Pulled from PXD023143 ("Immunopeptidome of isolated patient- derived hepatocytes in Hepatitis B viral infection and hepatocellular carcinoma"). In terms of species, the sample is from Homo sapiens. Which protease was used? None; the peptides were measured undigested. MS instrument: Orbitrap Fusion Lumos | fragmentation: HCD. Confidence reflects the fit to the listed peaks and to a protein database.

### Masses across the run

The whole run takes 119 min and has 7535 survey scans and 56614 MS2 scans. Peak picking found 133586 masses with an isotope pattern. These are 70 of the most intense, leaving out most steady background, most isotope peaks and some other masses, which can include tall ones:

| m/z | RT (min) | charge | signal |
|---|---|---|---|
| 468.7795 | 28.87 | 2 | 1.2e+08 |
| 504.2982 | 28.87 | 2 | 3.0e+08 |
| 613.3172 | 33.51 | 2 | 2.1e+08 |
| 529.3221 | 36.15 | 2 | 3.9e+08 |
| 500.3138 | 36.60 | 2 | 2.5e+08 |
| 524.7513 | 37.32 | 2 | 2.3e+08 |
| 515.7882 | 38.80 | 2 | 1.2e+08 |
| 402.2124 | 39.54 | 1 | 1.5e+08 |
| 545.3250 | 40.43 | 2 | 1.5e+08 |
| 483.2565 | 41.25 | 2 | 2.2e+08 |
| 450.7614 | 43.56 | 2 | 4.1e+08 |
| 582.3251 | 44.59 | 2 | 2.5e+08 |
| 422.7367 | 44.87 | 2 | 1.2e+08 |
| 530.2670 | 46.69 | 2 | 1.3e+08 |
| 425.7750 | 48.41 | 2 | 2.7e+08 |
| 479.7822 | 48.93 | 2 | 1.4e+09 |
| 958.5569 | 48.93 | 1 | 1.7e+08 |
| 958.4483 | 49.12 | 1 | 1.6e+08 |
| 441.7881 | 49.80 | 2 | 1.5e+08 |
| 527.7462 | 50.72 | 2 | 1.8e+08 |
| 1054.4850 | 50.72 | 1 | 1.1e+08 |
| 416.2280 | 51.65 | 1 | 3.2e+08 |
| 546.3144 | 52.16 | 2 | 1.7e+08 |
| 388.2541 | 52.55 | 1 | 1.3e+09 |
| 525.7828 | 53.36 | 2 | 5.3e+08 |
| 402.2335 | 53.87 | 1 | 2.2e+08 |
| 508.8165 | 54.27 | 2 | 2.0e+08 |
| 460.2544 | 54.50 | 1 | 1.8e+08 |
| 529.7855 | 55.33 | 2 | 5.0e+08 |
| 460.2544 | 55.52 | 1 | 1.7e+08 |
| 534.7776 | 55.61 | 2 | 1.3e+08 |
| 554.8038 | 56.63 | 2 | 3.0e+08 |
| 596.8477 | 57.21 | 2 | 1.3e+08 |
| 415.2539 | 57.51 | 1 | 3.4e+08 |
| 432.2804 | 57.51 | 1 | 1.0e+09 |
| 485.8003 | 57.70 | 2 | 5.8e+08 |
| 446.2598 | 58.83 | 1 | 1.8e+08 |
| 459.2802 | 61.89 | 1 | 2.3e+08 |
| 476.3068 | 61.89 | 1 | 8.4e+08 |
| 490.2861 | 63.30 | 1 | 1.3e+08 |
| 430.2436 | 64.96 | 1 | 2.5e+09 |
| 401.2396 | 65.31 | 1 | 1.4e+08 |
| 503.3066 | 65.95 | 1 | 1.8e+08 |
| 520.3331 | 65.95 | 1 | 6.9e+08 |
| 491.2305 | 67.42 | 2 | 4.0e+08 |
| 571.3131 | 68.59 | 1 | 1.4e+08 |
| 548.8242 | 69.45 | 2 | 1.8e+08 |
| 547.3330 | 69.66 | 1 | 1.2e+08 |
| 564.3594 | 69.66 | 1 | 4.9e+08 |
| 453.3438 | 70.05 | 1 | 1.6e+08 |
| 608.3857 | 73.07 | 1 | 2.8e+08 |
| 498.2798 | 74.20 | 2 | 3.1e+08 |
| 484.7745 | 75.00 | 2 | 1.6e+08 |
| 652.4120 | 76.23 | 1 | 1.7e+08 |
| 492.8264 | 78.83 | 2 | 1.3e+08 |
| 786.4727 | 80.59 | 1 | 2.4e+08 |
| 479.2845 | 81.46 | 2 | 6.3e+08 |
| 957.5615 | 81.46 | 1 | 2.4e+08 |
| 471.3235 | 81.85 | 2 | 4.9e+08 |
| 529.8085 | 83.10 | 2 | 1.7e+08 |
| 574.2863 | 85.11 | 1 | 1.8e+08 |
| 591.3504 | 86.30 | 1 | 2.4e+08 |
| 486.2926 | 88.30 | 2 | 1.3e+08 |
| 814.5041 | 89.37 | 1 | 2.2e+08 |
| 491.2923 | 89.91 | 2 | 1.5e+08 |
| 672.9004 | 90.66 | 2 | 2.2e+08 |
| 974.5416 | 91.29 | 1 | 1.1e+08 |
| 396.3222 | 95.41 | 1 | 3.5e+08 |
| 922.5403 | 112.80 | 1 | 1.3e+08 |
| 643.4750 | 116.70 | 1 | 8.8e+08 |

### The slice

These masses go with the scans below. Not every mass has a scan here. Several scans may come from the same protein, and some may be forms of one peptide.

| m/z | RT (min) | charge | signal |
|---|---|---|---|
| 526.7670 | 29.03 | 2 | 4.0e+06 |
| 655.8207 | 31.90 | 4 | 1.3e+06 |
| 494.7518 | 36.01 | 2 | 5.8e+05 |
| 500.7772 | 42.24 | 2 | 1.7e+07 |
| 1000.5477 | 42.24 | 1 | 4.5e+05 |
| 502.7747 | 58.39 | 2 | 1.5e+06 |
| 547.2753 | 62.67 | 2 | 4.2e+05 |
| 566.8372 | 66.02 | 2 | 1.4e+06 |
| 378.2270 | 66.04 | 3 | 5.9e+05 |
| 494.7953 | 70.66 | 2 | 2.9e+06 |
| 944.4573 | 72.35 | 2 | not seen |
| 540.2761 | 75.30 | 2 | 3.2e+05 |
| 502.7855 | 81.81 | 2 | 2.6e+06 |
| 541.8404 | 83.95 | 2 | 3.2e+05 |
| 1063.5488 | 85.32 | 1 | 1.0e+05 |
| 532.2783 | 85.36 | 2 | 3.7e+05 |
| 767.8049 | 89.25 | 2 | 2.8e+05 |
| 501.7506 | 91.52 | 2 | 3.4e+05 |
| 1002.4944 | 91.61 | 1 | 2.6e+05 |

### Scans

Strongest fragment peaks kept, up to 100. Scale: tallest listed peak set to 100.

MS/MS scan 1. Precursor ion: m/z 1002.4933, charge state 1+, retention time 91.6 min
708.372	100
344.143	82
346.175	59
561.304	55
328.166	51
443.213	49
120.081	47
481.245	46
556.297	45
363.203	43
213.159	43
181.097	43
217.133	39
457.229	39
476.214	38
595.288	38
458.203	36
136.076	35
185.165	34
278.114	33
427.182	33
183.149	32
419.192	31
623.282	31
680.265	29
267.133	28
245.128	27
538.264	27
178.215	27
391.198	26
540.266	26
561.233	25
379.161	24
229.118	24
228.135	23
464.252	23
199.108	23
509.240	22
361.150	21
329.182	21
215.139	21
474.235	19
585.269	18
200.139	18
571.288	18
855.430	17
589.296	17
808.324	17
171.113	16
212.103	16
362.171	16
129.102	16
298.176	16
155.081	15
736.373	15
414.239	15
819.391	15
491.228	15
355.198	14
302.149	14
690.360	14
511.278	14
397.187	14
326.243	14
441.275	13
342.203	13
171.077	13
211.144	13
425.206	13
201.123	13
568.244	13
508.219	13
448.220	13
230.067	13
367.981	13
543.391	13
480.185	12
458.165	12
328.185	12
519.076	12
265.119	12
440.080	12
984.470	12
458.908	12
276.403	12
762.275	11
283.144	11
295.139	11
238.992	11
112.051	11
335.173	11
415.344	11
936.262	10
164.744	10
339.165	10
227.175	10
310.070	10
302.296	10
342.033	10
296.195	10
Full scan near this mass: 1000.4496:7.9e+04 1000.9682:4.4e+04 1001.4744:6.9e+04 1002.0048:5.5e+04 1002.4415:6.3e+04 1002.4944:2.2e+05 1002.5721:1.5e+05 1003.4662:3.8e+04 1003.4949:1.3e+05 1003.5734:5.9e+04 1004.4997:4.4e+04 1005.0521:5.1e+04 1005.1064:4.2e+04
What each peak is:
ion	m/z
immonium F	120.081
immonium Y	136.076
a2	217.133
b2	245.128
y2	267.133
b3	346.175
a4	481.245
b4-18	491.228
b4	509.240
a6	595.288
b6	623.282
a7	708.372
b7	736.373
y8	855.430
Top candidate: FPTYGGITF (confidence 0.99)
Source protein: Nuclear factor NF-kappa-B p105 subunit (NFKB1, P19838)

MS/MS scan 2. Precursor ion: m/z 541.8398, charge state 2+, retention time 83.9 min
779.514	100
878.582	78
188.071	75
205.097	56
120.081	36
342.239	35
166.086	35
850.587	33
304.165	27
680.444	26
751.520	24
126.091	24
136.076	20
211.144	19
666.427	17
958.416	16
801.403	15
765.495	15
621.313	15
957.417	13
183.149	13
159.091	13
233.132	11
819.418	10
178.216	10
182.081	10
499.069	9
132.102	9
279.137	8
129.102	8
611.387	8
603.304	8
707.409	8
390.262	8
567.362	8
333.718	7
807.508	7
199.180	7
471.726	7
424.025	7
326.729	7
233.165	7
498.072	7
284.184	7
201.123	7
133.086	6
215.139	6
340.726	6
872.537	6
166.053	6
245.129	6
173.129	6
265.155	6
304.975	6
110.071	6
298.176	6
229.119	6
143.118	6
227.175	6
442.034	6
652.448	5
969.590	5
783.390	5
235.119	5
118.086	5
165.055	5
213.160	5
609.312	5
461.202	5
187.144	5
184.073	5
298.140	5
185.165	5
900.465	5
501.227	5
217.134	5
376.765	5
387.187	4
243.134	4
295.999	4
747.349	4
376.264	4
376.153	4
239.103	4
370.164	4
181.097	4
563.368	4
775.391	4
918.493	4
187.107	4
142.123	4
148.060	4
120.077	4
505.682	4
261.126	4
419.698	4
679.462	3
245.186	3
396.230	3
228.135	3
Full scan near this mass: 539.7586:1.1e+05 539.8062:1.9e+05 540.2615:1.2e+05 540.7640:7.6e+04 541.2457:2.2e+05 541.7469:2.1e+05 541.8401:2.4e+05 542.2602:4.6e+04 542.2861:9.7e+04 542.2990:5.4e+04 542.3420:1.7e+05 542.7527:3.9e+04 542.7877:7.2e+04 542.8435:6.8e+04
What each peak is:
ion	m/z
immonium W	159.091
a2	183.149
y1	205.097
b2	211.144
b5^2+	284.184
y2	304.165
b6^2+	340.726
b7^2+	390.262
b5	567.362
a6	652.448
int PTRVIV	666.427
b6	680.444
a7	751.520
b7	779.514
a8	850.587
y7	872.537
b8	878.582
y8	969.590
Top candidate: LPTRVIVVW (confidence 0.99)
Source protein: Zinc finger homeobox protein 3 (ZFHX3, Q15911) (or a close relative)

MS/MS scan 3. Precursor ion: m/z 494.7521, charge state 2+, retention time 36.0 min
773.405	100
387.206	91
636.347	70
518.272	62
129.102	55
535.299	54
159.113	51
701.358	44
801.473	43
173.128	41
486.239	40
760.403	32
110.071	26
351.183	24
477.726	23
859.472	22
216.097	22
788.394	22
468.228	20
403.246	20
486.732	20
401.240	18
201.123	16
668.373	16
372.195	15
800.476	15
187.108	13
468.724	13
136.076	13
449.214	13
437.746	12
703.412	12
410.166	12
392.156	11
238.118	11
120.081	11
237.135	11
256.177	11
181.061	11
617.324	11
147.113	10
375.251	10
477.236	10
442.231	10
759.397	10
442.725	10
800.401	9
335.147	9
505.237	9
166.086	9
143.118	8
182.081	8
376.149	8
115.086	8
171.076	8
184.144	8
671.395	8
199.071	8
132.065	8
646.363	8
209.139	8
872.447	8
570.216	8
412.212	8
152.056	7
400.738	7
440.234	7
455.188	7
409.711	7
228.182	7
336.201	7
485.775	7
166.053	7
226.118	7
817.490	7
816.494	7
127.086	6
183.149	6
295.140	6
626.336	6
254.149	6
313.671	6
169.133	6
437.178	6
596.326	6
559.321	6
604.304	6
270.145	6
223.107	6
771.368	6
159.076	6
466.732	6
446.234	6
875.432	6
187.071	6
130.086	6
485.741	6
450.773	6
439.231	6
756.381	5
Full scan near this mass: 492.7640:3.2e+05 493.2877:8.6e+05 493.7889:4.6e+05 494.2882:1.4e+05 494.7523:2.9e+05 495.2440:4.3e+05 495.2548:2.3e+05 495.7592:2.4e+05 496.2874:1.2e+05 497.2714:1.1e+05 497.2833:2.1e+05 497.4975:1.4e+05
What each peak is:
ion	m/z
immonium H	110.071
immonium F	120.081
y1	166.086
b2-17	199.071
b2	216.097
y2	223.107
b3-18	335.147
y7^2+	387.206
b8^2+	412.212
y8-18^2+	442.231
y8-17^2+	442.725
prec-17^2+	486.239
y6	636.347
y7-17	756.381
y7	773.405
Top candidate: SQHGRISGF (confidence 0.95)
Source protein: Sodium-dependent multivitamin transporter (SLC5A6, Q9Y289)

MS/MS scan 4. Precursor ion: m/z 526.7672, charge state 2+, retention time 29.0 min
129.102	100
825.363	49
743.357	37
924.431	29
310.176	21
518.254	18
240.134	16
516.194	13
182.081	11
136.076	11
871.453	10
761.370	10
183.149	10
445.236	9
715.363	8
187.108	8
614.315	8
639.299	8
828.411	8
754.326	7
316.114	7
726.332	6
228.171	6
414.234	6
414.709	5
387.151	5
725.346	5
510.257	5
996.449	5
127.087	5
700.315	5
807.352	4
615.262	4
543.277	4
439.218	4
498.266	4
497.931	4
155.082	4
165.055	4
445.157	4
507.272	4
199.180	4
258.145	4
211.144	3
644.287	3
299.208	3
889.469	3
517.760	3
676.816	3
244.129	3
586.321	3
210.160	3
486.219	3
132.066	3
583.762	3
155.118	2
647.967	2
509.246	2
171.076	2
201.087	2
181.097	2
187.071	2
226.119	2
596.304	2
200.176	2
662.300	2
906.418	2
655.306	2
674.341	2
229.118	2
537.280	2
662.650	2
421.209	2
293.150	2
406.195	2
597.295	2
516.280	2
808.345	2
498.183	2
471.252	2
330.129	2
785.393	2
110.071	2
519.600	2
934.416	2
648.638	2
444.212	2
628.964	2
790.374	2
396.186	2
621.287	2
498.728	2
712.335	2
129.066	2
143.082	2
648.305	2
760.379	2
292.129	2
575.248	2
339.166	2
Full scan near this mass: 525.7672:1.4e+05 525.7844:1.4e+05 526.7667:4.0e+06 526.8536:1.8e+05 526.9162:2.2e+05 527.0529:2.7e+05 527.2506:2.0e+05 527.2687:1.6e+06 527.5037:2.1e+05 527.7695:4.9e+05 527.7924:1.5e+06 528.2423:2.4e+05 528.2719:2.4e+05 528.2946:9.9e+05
What each peak is:
ion	m/z
immonium Y	136.076
y1	182.081
int AD	187.071
a2	200.176
int EA	201.087
b2-18	210.160
b2-17	211.144
b2	228.171
int EK-18	240.134
int EK	258.145
y2-17	293.150
b3	299.208
y2	310.176
int ADE	316.114
int EAE	330.129
int ADEA	387.151
b4	414.234
y3-18	421.209
y3	439.218
int DEAE	445.157
y4	510.257
prec-18^2+	517.760
prec-17^2+	518.254
b5	543.277
a6	586.321
b6-18	596.304
b6	614.315
y5-18	621.287
y5	639.299
a7	715.363
b7-18	725.346
b7-17	726.332
b7	743.357
y6	754.326
y7-18	807.352
y7	825.363
b8	871.453
y8-18	906.418
y8	924.431
Top candidate: KVADEAEKY (confidence 0.99)
Source protein: Ficolin-2 (FCN2, Q15485) (or a close relative)

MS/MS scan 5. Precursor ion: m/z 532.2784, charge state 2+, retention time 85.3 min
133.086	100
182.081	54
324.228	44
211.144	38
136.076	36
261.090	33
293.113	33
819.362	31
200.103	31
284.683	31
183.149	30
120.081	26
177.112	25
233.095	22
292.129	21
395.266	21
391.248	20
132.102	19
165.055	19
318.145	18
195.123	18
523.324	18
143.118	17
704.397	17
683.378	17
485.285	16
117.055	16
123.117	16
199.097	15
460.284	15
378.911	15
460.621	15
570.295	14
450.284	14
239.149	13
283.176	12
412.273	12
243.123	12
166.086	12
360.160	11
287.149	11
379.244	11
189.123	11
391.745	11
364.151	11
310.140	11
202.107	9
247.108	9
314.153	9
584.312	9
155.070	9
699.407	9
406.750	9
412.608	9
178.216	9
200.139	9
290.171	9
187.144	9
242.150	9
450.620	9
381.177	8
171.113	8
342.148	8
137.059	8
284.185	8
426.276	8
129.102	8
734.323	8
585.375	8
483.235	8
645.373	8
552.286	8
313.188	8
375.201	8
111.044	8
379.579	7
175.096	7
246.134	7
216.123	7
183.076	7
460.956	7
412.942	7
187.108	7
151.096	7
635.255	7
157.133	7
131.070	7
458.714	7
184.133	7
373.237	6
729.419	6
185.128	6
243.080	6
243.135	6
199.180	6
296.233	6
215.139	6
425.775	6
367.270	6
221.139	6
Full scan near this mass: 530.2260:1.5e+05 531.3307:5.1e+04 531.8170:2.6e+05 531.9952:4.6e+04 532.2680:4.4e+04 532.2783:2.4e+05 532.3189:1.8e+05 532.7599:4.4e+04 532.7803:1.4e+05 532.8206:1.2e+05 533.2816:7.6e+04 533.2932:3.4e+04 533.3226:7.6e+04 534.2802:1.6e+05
What each peak is:
ion	m/z
immonium Y	136.076
y1	182.081
a2	233.095
b2-18	243.080
b2	261.090
y2-18	292.129
y2-17	293.113
y2	310.140
int IAQ	313.188
int PII	324.228
b3-18	342.148
b3	360.160
y3-17	364.151
y3	381.177
int PIIA	395.266
int PIIAQ	523.324
b5-18	552.286
b5	570.295
b6	683.378
y6	704.397
Top candidate: EMVPIIAQY (confidence 0.99)
Source protein: Cytochrome P450 3A4 (CYP3A4, P08684) (or a close relative)

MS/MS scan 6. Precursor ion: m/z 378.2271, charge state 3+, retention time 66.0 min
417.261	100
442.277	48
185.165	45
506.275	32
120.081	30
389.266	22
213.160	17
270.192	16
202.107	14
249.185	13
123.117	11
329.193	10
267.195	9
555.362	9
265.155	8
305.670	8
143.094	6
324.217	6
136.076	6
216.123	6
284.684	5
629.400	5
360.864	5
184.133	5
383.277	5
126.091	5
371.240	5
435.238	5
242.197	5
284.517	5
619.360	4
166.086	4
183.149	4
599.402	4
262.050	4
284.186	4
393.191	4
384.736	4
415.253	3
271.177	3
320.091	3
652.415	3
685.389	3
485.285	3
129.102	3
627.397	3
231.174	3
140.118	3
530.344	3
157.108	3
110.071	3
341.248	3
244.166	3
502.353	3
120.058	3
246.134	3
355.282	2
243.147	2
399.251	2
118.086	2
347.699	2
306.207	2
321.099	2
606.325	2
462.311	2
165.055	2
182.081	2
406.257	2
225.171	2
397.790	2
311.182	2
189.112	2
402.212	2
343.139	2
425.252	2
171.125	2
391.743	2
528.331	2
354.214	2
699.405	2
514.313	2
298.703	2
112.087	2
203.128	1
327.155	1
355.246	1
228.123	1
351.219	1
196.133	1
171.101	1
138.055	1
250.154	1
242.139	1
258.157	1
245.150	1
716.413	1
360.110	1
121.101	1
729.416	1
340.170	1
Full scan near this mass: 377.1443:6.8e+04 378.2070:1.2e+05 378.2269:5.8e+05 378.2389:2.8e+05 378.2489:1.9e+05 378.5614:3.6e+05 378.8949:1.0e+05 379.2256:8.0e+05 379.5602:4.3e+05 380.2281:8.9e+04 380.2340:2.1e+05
What each peak is:
ion	m/z
immonium R-17	112.087
immonium F	120.081
a2	242.197
b2	270.192
y2-17	271.177
y3-64	371.240
a3	389.266
b3-18	399.251
b3	417.261
y3	435.238
y4-64	442.277
y4	506.275
b4	514.313
y5-64	555.362
a5	599.402
y5	619.360
b5	627.397
y6-64	652.415
y6	716.413
Top candidate: RLFPIAM[Oxidation]RL (confidence 0.99)
Source protein: Cytochrome P450 3A4 (CYP3A4, P08684)

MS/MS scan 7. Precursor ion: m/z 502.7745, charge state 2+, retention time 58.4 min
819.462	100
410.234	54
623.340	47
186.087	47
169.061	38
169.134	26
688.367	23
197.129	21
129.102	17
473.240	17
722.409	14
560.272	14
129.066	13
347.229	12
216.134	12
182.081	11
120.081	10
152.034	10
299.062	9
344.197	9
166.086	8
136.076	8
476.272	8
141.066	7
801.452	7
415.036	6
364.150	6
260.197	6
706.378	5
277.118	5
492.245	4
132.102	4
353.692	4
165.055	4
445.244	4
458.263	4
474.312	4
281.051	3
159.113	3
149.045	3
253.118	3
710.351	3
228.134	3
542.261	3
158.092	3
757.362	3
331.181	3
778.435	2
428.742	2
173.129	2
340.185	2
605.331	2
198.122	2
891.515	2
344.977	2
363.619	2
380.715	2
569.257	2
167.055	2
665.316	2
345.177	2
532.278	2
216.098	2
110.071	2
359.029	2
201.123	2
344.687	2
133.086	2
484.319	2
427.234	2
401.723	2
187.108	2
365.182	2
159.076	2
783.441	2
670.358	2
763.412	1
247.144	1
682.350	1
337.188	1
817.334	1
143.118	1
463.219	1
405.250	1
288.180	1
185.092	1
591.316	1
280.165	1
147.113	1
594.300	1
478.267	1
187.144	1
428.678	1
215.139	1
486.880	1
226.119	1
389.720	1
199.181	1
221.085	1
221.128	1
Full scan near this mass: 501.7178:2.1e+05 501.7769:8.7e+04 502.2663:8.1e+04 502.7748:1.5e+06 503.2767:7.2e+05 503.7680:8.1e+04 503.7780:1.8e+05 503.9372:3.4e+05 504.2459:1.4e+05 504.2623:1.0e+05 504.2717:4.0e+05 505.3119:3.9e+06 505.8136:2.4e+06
What each peak is:
ion	m/z
immonium F	120.081
y1	132.102
a2	158.092
b2-17	169.061
int PV-28	169.134
b2	186.087
int PV	197.129
int QP-28	198.122
int SK	216.134
int QP	226.119
int VF	247.144
y2	260.197
int FE	277.118
int PVF	344.197
int ESK	345.177
y3	347.229
int FES	364.150
b4-17	365.182
y7-17^2+	401.723
y7^2+	410.234
y4-18	458.263
int VFES	463.219
int PVFE	473.240
y4	476.272
int FESK	492.245
int PVFES	560.272
y5-18	605.331
y5	623.340
int PVFESK	688.367
y6	722.409
y7-18	801.452
y7	819.462
Top candidate: GQPVFESKL (confidence 0.99)
Source protein: GTPase IMAP family member 5 (GIMAP5, Q96F15)

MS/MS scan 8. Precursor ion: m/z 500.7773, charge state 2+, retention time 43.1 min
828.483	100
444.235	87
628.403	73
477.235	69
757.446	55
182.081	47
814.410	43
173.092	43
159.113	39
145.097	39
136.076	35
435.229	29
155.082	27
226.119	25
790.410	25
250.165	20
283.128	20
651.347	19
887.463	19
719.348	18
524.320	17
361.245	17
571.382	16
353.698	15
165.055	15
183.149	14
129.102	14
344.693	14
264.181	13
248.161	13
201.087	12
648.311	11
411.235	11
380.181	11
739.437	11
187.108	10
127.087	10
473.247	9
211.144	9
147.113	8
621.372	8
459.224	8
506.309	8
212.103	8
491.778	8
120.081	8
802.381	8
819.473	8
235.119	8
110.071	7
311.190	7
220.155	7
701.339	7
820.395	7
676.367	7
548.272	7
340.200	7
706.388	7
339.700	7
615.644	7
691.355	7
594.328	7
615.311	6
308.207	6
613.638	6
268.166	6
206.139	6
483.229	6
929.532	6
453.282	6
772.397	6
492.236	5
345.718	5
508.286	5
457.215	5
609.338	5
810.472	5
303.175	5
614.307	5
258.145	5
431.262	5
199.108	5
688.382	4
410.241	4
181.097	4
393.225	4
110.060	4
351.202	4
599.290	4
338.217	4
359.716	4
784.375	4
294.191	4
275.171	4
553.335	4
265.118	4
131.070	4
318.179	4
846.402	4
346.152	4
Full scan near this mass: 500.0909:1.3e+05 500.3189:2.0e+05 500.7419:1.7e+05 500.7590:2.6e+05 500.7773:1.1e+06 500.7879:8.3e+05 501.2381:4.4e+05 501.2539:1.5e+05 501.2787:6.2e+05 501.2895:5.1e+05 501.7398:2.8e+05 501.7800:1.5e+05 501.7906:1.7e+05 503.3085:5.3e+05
What each peak is:
ion	m/z
immonium Y	136.076
y1	182.081
a2	183.149
b2	211.144
y2-18	265.118
y2	283.128
b6^2+	311.190
int PNK	340.200
b7-17^2+	351.202
b7^2+	359.716
y3	380.181
b8^2+	410.241
int PNKA	411.235
y8-18^2+	435.229
y8^2+	444.235
b4	453.282
y4-18	459.224
y4	477.235
b5-18	506.309
int PNKAP	508.286
b5	524.320
y5	548.272
b6	621.372
y6	676.367
y7-18	772.397
y7	790.410
b8	819.473
y8	887.463
Top candidate: LPNKAPPTY (confidence 0.99)
Source protein: Cytochrome P450 3A4 (CYP3A4, P08684) (or a close relative)
Probably co-isolated: SVYGYGVQK (2+), giving y1 147.113, b2 187.108, y2 275.171, y4 431.262, y5 594.328, y6 651.347, y7 814.410

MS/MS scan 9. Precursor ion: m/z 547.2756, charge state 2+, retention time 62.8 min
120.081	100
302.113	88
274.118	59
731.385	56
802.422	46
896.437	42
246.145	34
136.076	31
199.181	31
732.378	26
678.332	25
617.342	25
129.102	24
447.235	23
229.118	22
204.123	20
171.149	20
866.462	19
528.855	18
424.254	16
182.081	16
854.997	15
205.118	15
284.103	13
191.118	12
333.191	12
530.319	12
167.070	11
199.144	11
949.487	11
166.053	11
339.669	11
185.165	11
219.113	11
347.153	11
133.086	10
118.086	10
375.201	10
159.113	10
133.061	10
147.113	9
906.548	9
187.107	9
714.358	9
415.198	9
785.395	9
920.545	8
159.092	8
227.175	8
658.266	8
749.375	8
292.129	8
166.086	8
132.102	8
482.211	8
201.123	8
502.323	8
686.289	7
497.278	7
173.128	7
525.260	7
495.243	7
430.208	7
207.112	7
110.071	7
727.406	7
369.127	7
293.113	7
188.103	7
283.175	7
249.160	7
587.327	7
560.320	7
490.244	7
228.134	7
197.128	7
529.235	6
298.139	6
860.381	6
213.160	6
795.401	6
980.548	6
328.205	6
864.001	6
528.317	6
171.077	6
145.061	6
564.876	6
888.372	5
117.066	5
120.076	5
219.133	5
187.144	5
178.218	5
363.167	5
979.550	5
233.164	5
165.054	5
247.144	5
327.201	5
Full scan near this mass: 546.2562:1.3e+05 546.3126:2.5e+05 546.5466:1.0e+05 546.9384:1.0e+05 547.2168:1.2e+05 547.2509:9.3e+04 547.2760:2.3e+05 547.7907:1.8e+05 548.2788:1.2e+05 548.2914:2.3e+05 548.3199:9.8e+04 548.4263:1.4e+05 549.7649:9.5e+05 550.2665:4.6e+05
What each peak is:
ion	m/z
a2	117.066
immonium F	120.081
y1-18	129.102
b2	145.061
y1	147.113
immonium W	159.092
b3-18	274.118
b3	292.129
y2	333.191
b4	363.167
y3-17	430.208
y3	447.235
y4	560.320
y5	617.342
y6-17	714.358
y6	731.385
y7-17	785.395
y7	802.422
y8	949.487
Top candidate: GSFANGINWK (confidence 0.99)
Source protein: Ficolin-2 (FCN2, Q15485)

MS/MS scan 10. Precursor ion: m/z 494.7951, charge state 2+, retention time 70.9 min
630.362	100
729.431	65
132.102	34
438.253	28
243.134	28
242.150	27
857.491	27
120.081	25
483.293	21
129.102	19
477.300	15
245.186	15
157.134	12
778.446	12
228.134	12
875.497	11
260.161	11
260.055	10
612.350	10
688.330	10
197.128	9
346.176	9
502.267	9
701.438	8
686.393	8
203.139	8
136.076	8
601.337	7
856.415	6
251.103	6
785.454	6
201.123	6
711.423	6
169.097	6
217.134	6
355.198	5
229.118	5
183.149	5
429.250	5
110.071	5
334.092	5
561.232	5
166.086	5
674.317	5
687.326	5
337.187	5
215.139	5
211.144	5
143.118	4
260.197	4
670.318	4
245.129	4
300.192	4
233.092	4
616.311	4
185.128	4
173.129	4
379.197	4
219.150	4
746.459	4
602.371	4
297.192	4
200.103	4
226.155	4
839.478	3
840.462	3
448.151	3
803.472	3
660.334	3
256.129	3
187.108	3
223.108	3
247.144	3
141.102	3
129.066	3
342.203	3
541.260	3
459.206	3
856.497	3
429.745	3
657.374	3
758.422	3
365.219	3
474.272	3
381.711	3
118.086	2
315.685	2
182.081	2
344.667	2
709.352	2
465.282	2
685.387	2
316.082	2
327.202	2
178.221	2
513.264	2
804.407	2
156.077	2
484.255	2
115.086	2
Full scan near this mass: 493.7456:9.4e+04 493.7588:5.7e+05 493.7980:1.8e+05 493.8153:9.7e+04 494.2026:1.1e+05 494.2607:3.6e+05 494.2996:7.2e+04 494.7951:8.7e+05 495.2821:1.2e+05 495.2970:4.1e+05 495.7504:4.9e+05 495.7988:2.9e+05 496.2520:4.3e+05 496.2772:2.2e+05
What each peak is:
ion	m/z
immonium F	120.081
y1	132.102
int PA-28	141.102
int PA	169.097
int SV	187.108
int VF-28	219.150
b2	226.155
int VQ	228.134
b5^2+	242.150
y2-17	243.134
int VF	247.144
int PAS	256.129
y2	260.161
b3	297.192
b6^2+	315.685
y3-17	342.203
int PASV	355.198
b7^2+	365.219
b8^2+	429.250
b5-18	465.282
int VFVQ	474.272
b5	483.293
int PASVF	502.267
int PASVFV	601.337
b6-18	612.350
b6	630.362
a7	701.438
b7-18	711.423
b7	729.431
b8-18	839.478
b8-17	840.462
b8	857.491
Top candidate: KPASVFVQL (confidence 0.99)
Source protein: Nuclear factor NF-kappa-B p105 subunit (NFKB1, P19838)

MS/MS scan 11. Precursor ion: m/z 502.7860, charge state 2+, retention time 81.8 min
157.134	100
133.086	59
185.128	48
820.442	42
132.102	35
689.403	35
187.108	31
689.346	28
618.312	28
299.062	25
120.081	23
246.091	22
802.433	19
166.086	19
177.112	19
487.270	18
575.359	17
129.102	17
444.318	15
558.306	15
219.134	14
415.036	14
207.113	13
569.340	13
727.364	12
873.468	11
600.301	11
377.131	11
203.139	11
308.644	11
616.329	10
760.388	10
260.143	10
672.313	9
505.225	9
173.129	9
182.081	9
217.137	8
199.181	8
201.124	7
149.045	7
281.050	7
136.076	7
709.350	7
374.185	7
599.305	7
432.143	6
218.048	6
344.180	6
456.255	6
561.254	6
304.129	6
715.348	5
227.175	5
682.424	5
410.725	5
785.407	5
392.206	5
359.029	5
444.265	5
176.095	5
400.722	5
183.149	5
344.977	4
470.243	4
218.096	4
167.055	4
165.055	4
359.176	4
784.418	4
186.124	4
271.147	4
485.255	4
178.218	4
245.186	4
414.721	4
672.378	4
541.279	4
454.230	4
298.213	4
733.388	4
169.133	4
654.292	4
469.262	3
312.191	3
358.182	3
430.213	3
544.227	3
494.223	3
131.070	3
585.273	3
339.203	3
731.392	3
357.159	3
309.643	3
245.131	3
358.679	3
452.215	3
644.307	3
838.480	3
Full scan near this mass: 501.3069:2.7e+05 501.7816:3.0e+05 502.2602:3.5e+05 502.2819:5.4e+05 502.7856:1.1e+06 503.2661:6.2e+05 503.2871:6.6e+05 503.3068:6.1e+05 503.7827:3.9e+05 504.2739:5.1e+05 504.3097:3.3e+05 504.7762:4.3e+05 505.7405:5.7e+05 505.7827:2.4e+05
What each peak is:
ion	m/z
y1	132.102
a2	157.134
b2	185.128
y2	203.139
y3-18	298.213
int LMN	359.176
int NMK	374.185
int MNM	377.131
y7^2+	410.725
b4	430.213
int MKLA	444.265
y4	444.318
int NMKL	487.270
int MNMK	505.225
b5-17	544.227
b5	561.254
y5	575.359
y6-17	672.378
b6	689.346
y6	689.403
b7-18	784.418
b7-17	785.407
b7	802.433
y7	820.442
b8	873.468
Top candidate: ALMNMKLAL (confidence 0.99)
Source protein: Cytochrome P450 3A4 (CYP3A4, P08684) (or a close relative)

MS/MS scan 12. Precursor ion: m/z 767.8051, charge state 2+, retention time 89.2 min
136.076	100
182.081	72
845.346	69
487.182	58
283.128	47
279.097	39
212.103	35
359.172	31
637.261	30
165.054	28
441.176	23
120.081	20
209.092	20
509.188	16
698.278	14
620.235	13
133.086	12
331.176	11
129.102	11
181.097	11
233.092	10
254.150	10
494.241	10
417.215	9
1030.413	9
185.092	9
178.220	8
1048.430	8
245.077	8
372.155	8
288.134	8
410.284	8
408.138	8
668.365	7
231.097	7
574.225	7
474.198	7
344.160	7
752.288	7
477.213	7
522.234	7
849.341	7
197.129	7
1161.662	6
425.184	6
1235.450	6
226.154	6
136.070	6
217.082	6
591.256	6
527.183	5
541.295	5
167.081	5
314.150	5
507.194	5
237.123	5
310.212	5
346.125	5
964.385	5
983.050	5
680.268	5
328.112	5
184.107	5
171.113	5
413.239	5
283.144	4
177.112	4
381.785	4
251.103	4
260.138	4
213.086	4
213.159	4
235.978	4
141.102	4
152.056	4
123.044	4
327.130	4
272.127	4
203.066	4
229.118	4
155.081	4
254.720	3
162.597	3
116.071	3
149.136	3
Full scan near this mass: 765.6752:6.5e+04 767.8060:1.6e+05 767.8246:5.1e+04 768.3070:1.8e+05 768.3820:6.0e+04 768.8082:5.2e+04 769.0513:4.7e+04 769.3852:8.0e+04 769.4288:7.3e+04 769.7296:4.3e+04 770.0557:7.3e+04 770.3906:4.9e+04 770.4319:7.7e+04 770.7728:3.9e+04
What each peak is:
ion	m/z
immonium F	120.081
immonium Y	136.076
a2	181.097
y1	182.081
int PN-28	184.107
int DP-28	185.092
b2	209.092
int PN	212.103
int DP	213.086
int DE-28	217.082
int ET	231.097
int DE	245.077
int YD-28	251.103
int YD	279.097
y2	283.128
int DPN	327.130
int DET-18	328.112
a3	344.160
int DET	346.125
int PNF	359.172
b3	372.155
int YDE	408.138
int NFY	425.184
int DPNF	474.198
b4	487.182
y4-18	509.188
int PNFY	522.234
int PNFYD	637.261
b6-18	680.268
b6	698.278
b7	845.346
y8-18	1030.413
y8	1048.430
b10-17	1235.450
Top candidate: [Gln->pyro-Glu]-QPYDPNFYDETY (confidence 0.99)
Source protein: Heterogeneous nuclear ribonucleoprotein K (HNRNPK, P61978)

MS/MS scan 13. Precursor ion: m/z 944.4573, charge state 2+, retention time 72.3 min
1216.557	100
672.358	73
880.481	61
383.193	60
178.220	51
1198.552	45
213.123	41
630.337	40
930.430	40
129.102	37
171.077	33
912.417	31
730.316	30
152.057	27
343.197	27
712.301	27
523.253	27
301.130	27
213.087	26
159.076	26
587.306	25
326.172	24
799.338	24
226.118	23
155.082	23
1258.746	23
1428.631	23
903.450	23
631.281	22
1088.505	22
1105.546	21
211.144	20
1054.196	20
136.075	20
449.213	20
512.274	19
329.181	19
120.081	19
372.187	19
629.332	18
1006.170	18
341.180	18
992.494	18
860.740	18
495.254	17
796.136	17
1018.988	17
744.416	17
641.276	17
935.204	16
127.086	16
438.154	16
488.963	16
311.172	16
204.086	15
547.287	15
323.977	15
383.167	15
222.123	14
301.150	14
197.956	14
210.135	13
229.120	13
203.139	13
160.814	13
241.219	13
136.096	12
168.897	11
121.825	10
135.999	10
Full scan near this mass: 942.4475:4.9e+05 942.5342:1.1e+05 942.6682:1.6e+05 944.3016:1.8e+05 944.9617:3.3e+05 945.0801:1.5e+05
What each peak is:
ion	m/z
immonium Y	136.075
y2	203.139
b2	301.130
int PDL	326.172
y4-18	329.181
int PDLG	383.193
b6-18	641.276
y7	672.358
b7-18	712.301
b7	730.316
b8-18	799.338
b9-18	912.417
b9	930.430
b11	1088.505
b12-18	1198.552
b12	1216.557
b14	1428.631
Top candidate: YHGDSVASLGTQPDLGSAL (confidence 0.90)
Source protein: Methylcrotonoyl-CoA carboxylase beta chain, mitochondrial (MCCC2, Q9HCC0)

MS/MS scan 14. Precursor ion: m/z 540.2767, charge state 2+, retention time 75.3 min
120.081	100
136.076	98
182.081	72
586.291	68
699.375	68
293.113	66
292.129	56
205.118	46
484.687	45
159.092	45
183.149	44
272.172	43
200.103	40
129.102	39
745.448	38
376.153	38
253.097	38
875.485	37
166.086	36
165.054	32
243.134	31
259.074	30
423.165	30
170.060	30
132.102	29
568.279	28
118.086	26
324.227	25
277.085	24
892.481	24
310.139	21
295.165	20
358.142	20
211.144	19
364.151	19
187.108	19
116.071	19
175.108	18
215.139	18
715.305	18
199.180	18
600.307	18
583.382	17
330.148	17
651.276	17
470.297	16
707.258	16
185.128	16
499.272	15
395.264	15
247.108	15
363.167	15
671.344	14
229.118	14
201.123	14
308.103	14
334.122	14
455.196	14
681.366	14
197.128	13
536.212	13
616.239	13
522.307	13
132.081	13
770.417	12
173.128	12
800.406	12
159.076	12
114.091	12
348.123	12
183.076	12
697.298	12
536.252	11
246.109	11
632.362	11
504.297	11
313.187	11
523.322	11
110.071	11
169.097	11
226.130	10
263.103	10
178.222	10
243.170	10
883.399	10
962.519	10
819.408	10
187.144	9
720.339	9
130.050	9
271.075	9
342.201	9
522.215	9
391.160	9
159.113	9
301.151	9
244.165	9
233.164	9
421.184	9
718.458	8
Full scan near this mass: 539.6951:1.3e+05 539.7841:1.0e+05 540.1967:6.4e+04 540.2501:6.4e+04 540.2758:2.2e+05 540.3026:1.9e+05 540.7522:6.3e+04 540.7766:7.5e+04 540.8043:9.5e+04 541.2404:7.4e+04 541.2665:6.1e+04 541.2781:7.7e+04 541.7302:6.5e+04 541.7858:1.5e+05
Compared with scan 5, the neutral mass is about 16.00 Da heavier. Recurring here: scan 5's y1 and y2. Moved by the same mass: that scan's b2 to 277.085, b3 to 376.153, b5 to 586.291, b6 to 699.375.
What each peak is:
ion	m/z
immonium Y	136.076
y1	182.081
b2-18	259.074
b2	277.085
y2-18	292.129
y2-17	293.113
y2	310.139
int IAQ	313.187
int PII	324.227
b3-18	358.142
y3-18	363.167
y3-17	364.151
b3	376.153
int PIIA	395.264
b4-18	455.196
int PIIAQ	523.322
b5-18	568.279
b5	586.291
b6-18	681.366
b6	699.375
b7	770.417
Top candidate: EM[Oxidation]VPIIAQY (confidence 0.99)
Source protein: Cytochrome P450 3A4 (CYP3A4, P08684) (or a close relative)

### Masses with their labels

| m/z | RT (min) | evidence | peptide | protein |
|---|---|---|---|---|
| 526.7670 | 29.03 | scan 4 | KVADEAEKY | FCN2 (or a close relative) |
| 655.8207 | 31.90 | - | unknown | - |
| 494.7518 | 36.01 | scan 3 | SQHGRISGF | SLC5A6 |
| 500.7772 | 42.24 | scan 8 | LPNKAPPTY | CYP3A4 (or a close relative) |
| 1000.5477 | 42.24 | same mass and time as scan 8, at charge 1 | LPNKAPPTY | CYP3A4 (or a close relative) |
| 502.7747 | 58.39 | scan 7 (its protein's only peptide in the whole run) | GQPVFESKL | GIMAP5 (rests on one peptide) |
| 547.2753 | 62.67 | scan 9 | GSFANGINWK | FCN2 |
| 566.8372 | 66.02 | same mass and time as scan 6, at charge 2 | RLFPIAM[Oxidation]RL | CYP3A4 |
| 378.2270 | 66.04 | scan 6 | RLFPIAM[Oxidation]RL | CYP3A4 |
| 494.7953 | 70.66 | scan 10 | KPASVFVQL | NFKB1 |
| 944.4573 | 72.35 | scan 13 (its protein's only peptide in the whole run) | YHGDSVASLGTQPDLGSAL | MCCC2 (rests on one peptide) |
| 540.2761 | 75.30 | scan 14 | EM[Oxidation]VPIIAQY | CYP3A4 (or a close relative) |
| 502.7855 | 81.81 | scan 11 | ALMNMKLAL | CYP3A4 (or a close relative) |
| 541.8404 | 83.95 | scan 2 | LPTRVIVVW | ZFHX3 (or a close relative) |
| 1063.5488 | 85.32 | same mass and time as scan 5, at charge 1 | EMVPIIAQY | CYP3A4 (or a close relative) |
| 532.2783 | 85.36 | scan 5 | EMVPIIAQY | CYP3A4 (or a close relative) |
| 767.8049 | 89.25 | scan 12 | [Gln->pyro-Glu]-QPYDPNFYDETY | HNRNPK |
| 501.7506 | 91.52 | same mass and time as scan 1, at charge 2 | FPTYGGITF | NFKB1 |
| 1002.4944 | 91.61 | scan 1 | FPTYGGITF | NFKB1 |

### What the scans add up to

- Scans 1 and 10: 2 peptides of Nuclear factor NF-kappa-B p105 subunit (NFKB1, P19838). These scans cover residues 325-333 and 411-419 of its 968 residues.
- Scans 4 and 9: 2 peptides of Ficolin-2 (FCN2, Q15485). These scans cover residues 211-219 and 285-294 of its 313 residues. 1 of the peptides could also come from a close relative.
- Scans 5, 6, 8, 11 and 14: 4 peptides of Cytochrome P450 3A4 (CYP3A4, P08684). These scans cover residues 144-152, 339-347, 365-373 and 448-456 of its 503 residues. 3 of the peptides could also come from a close relative.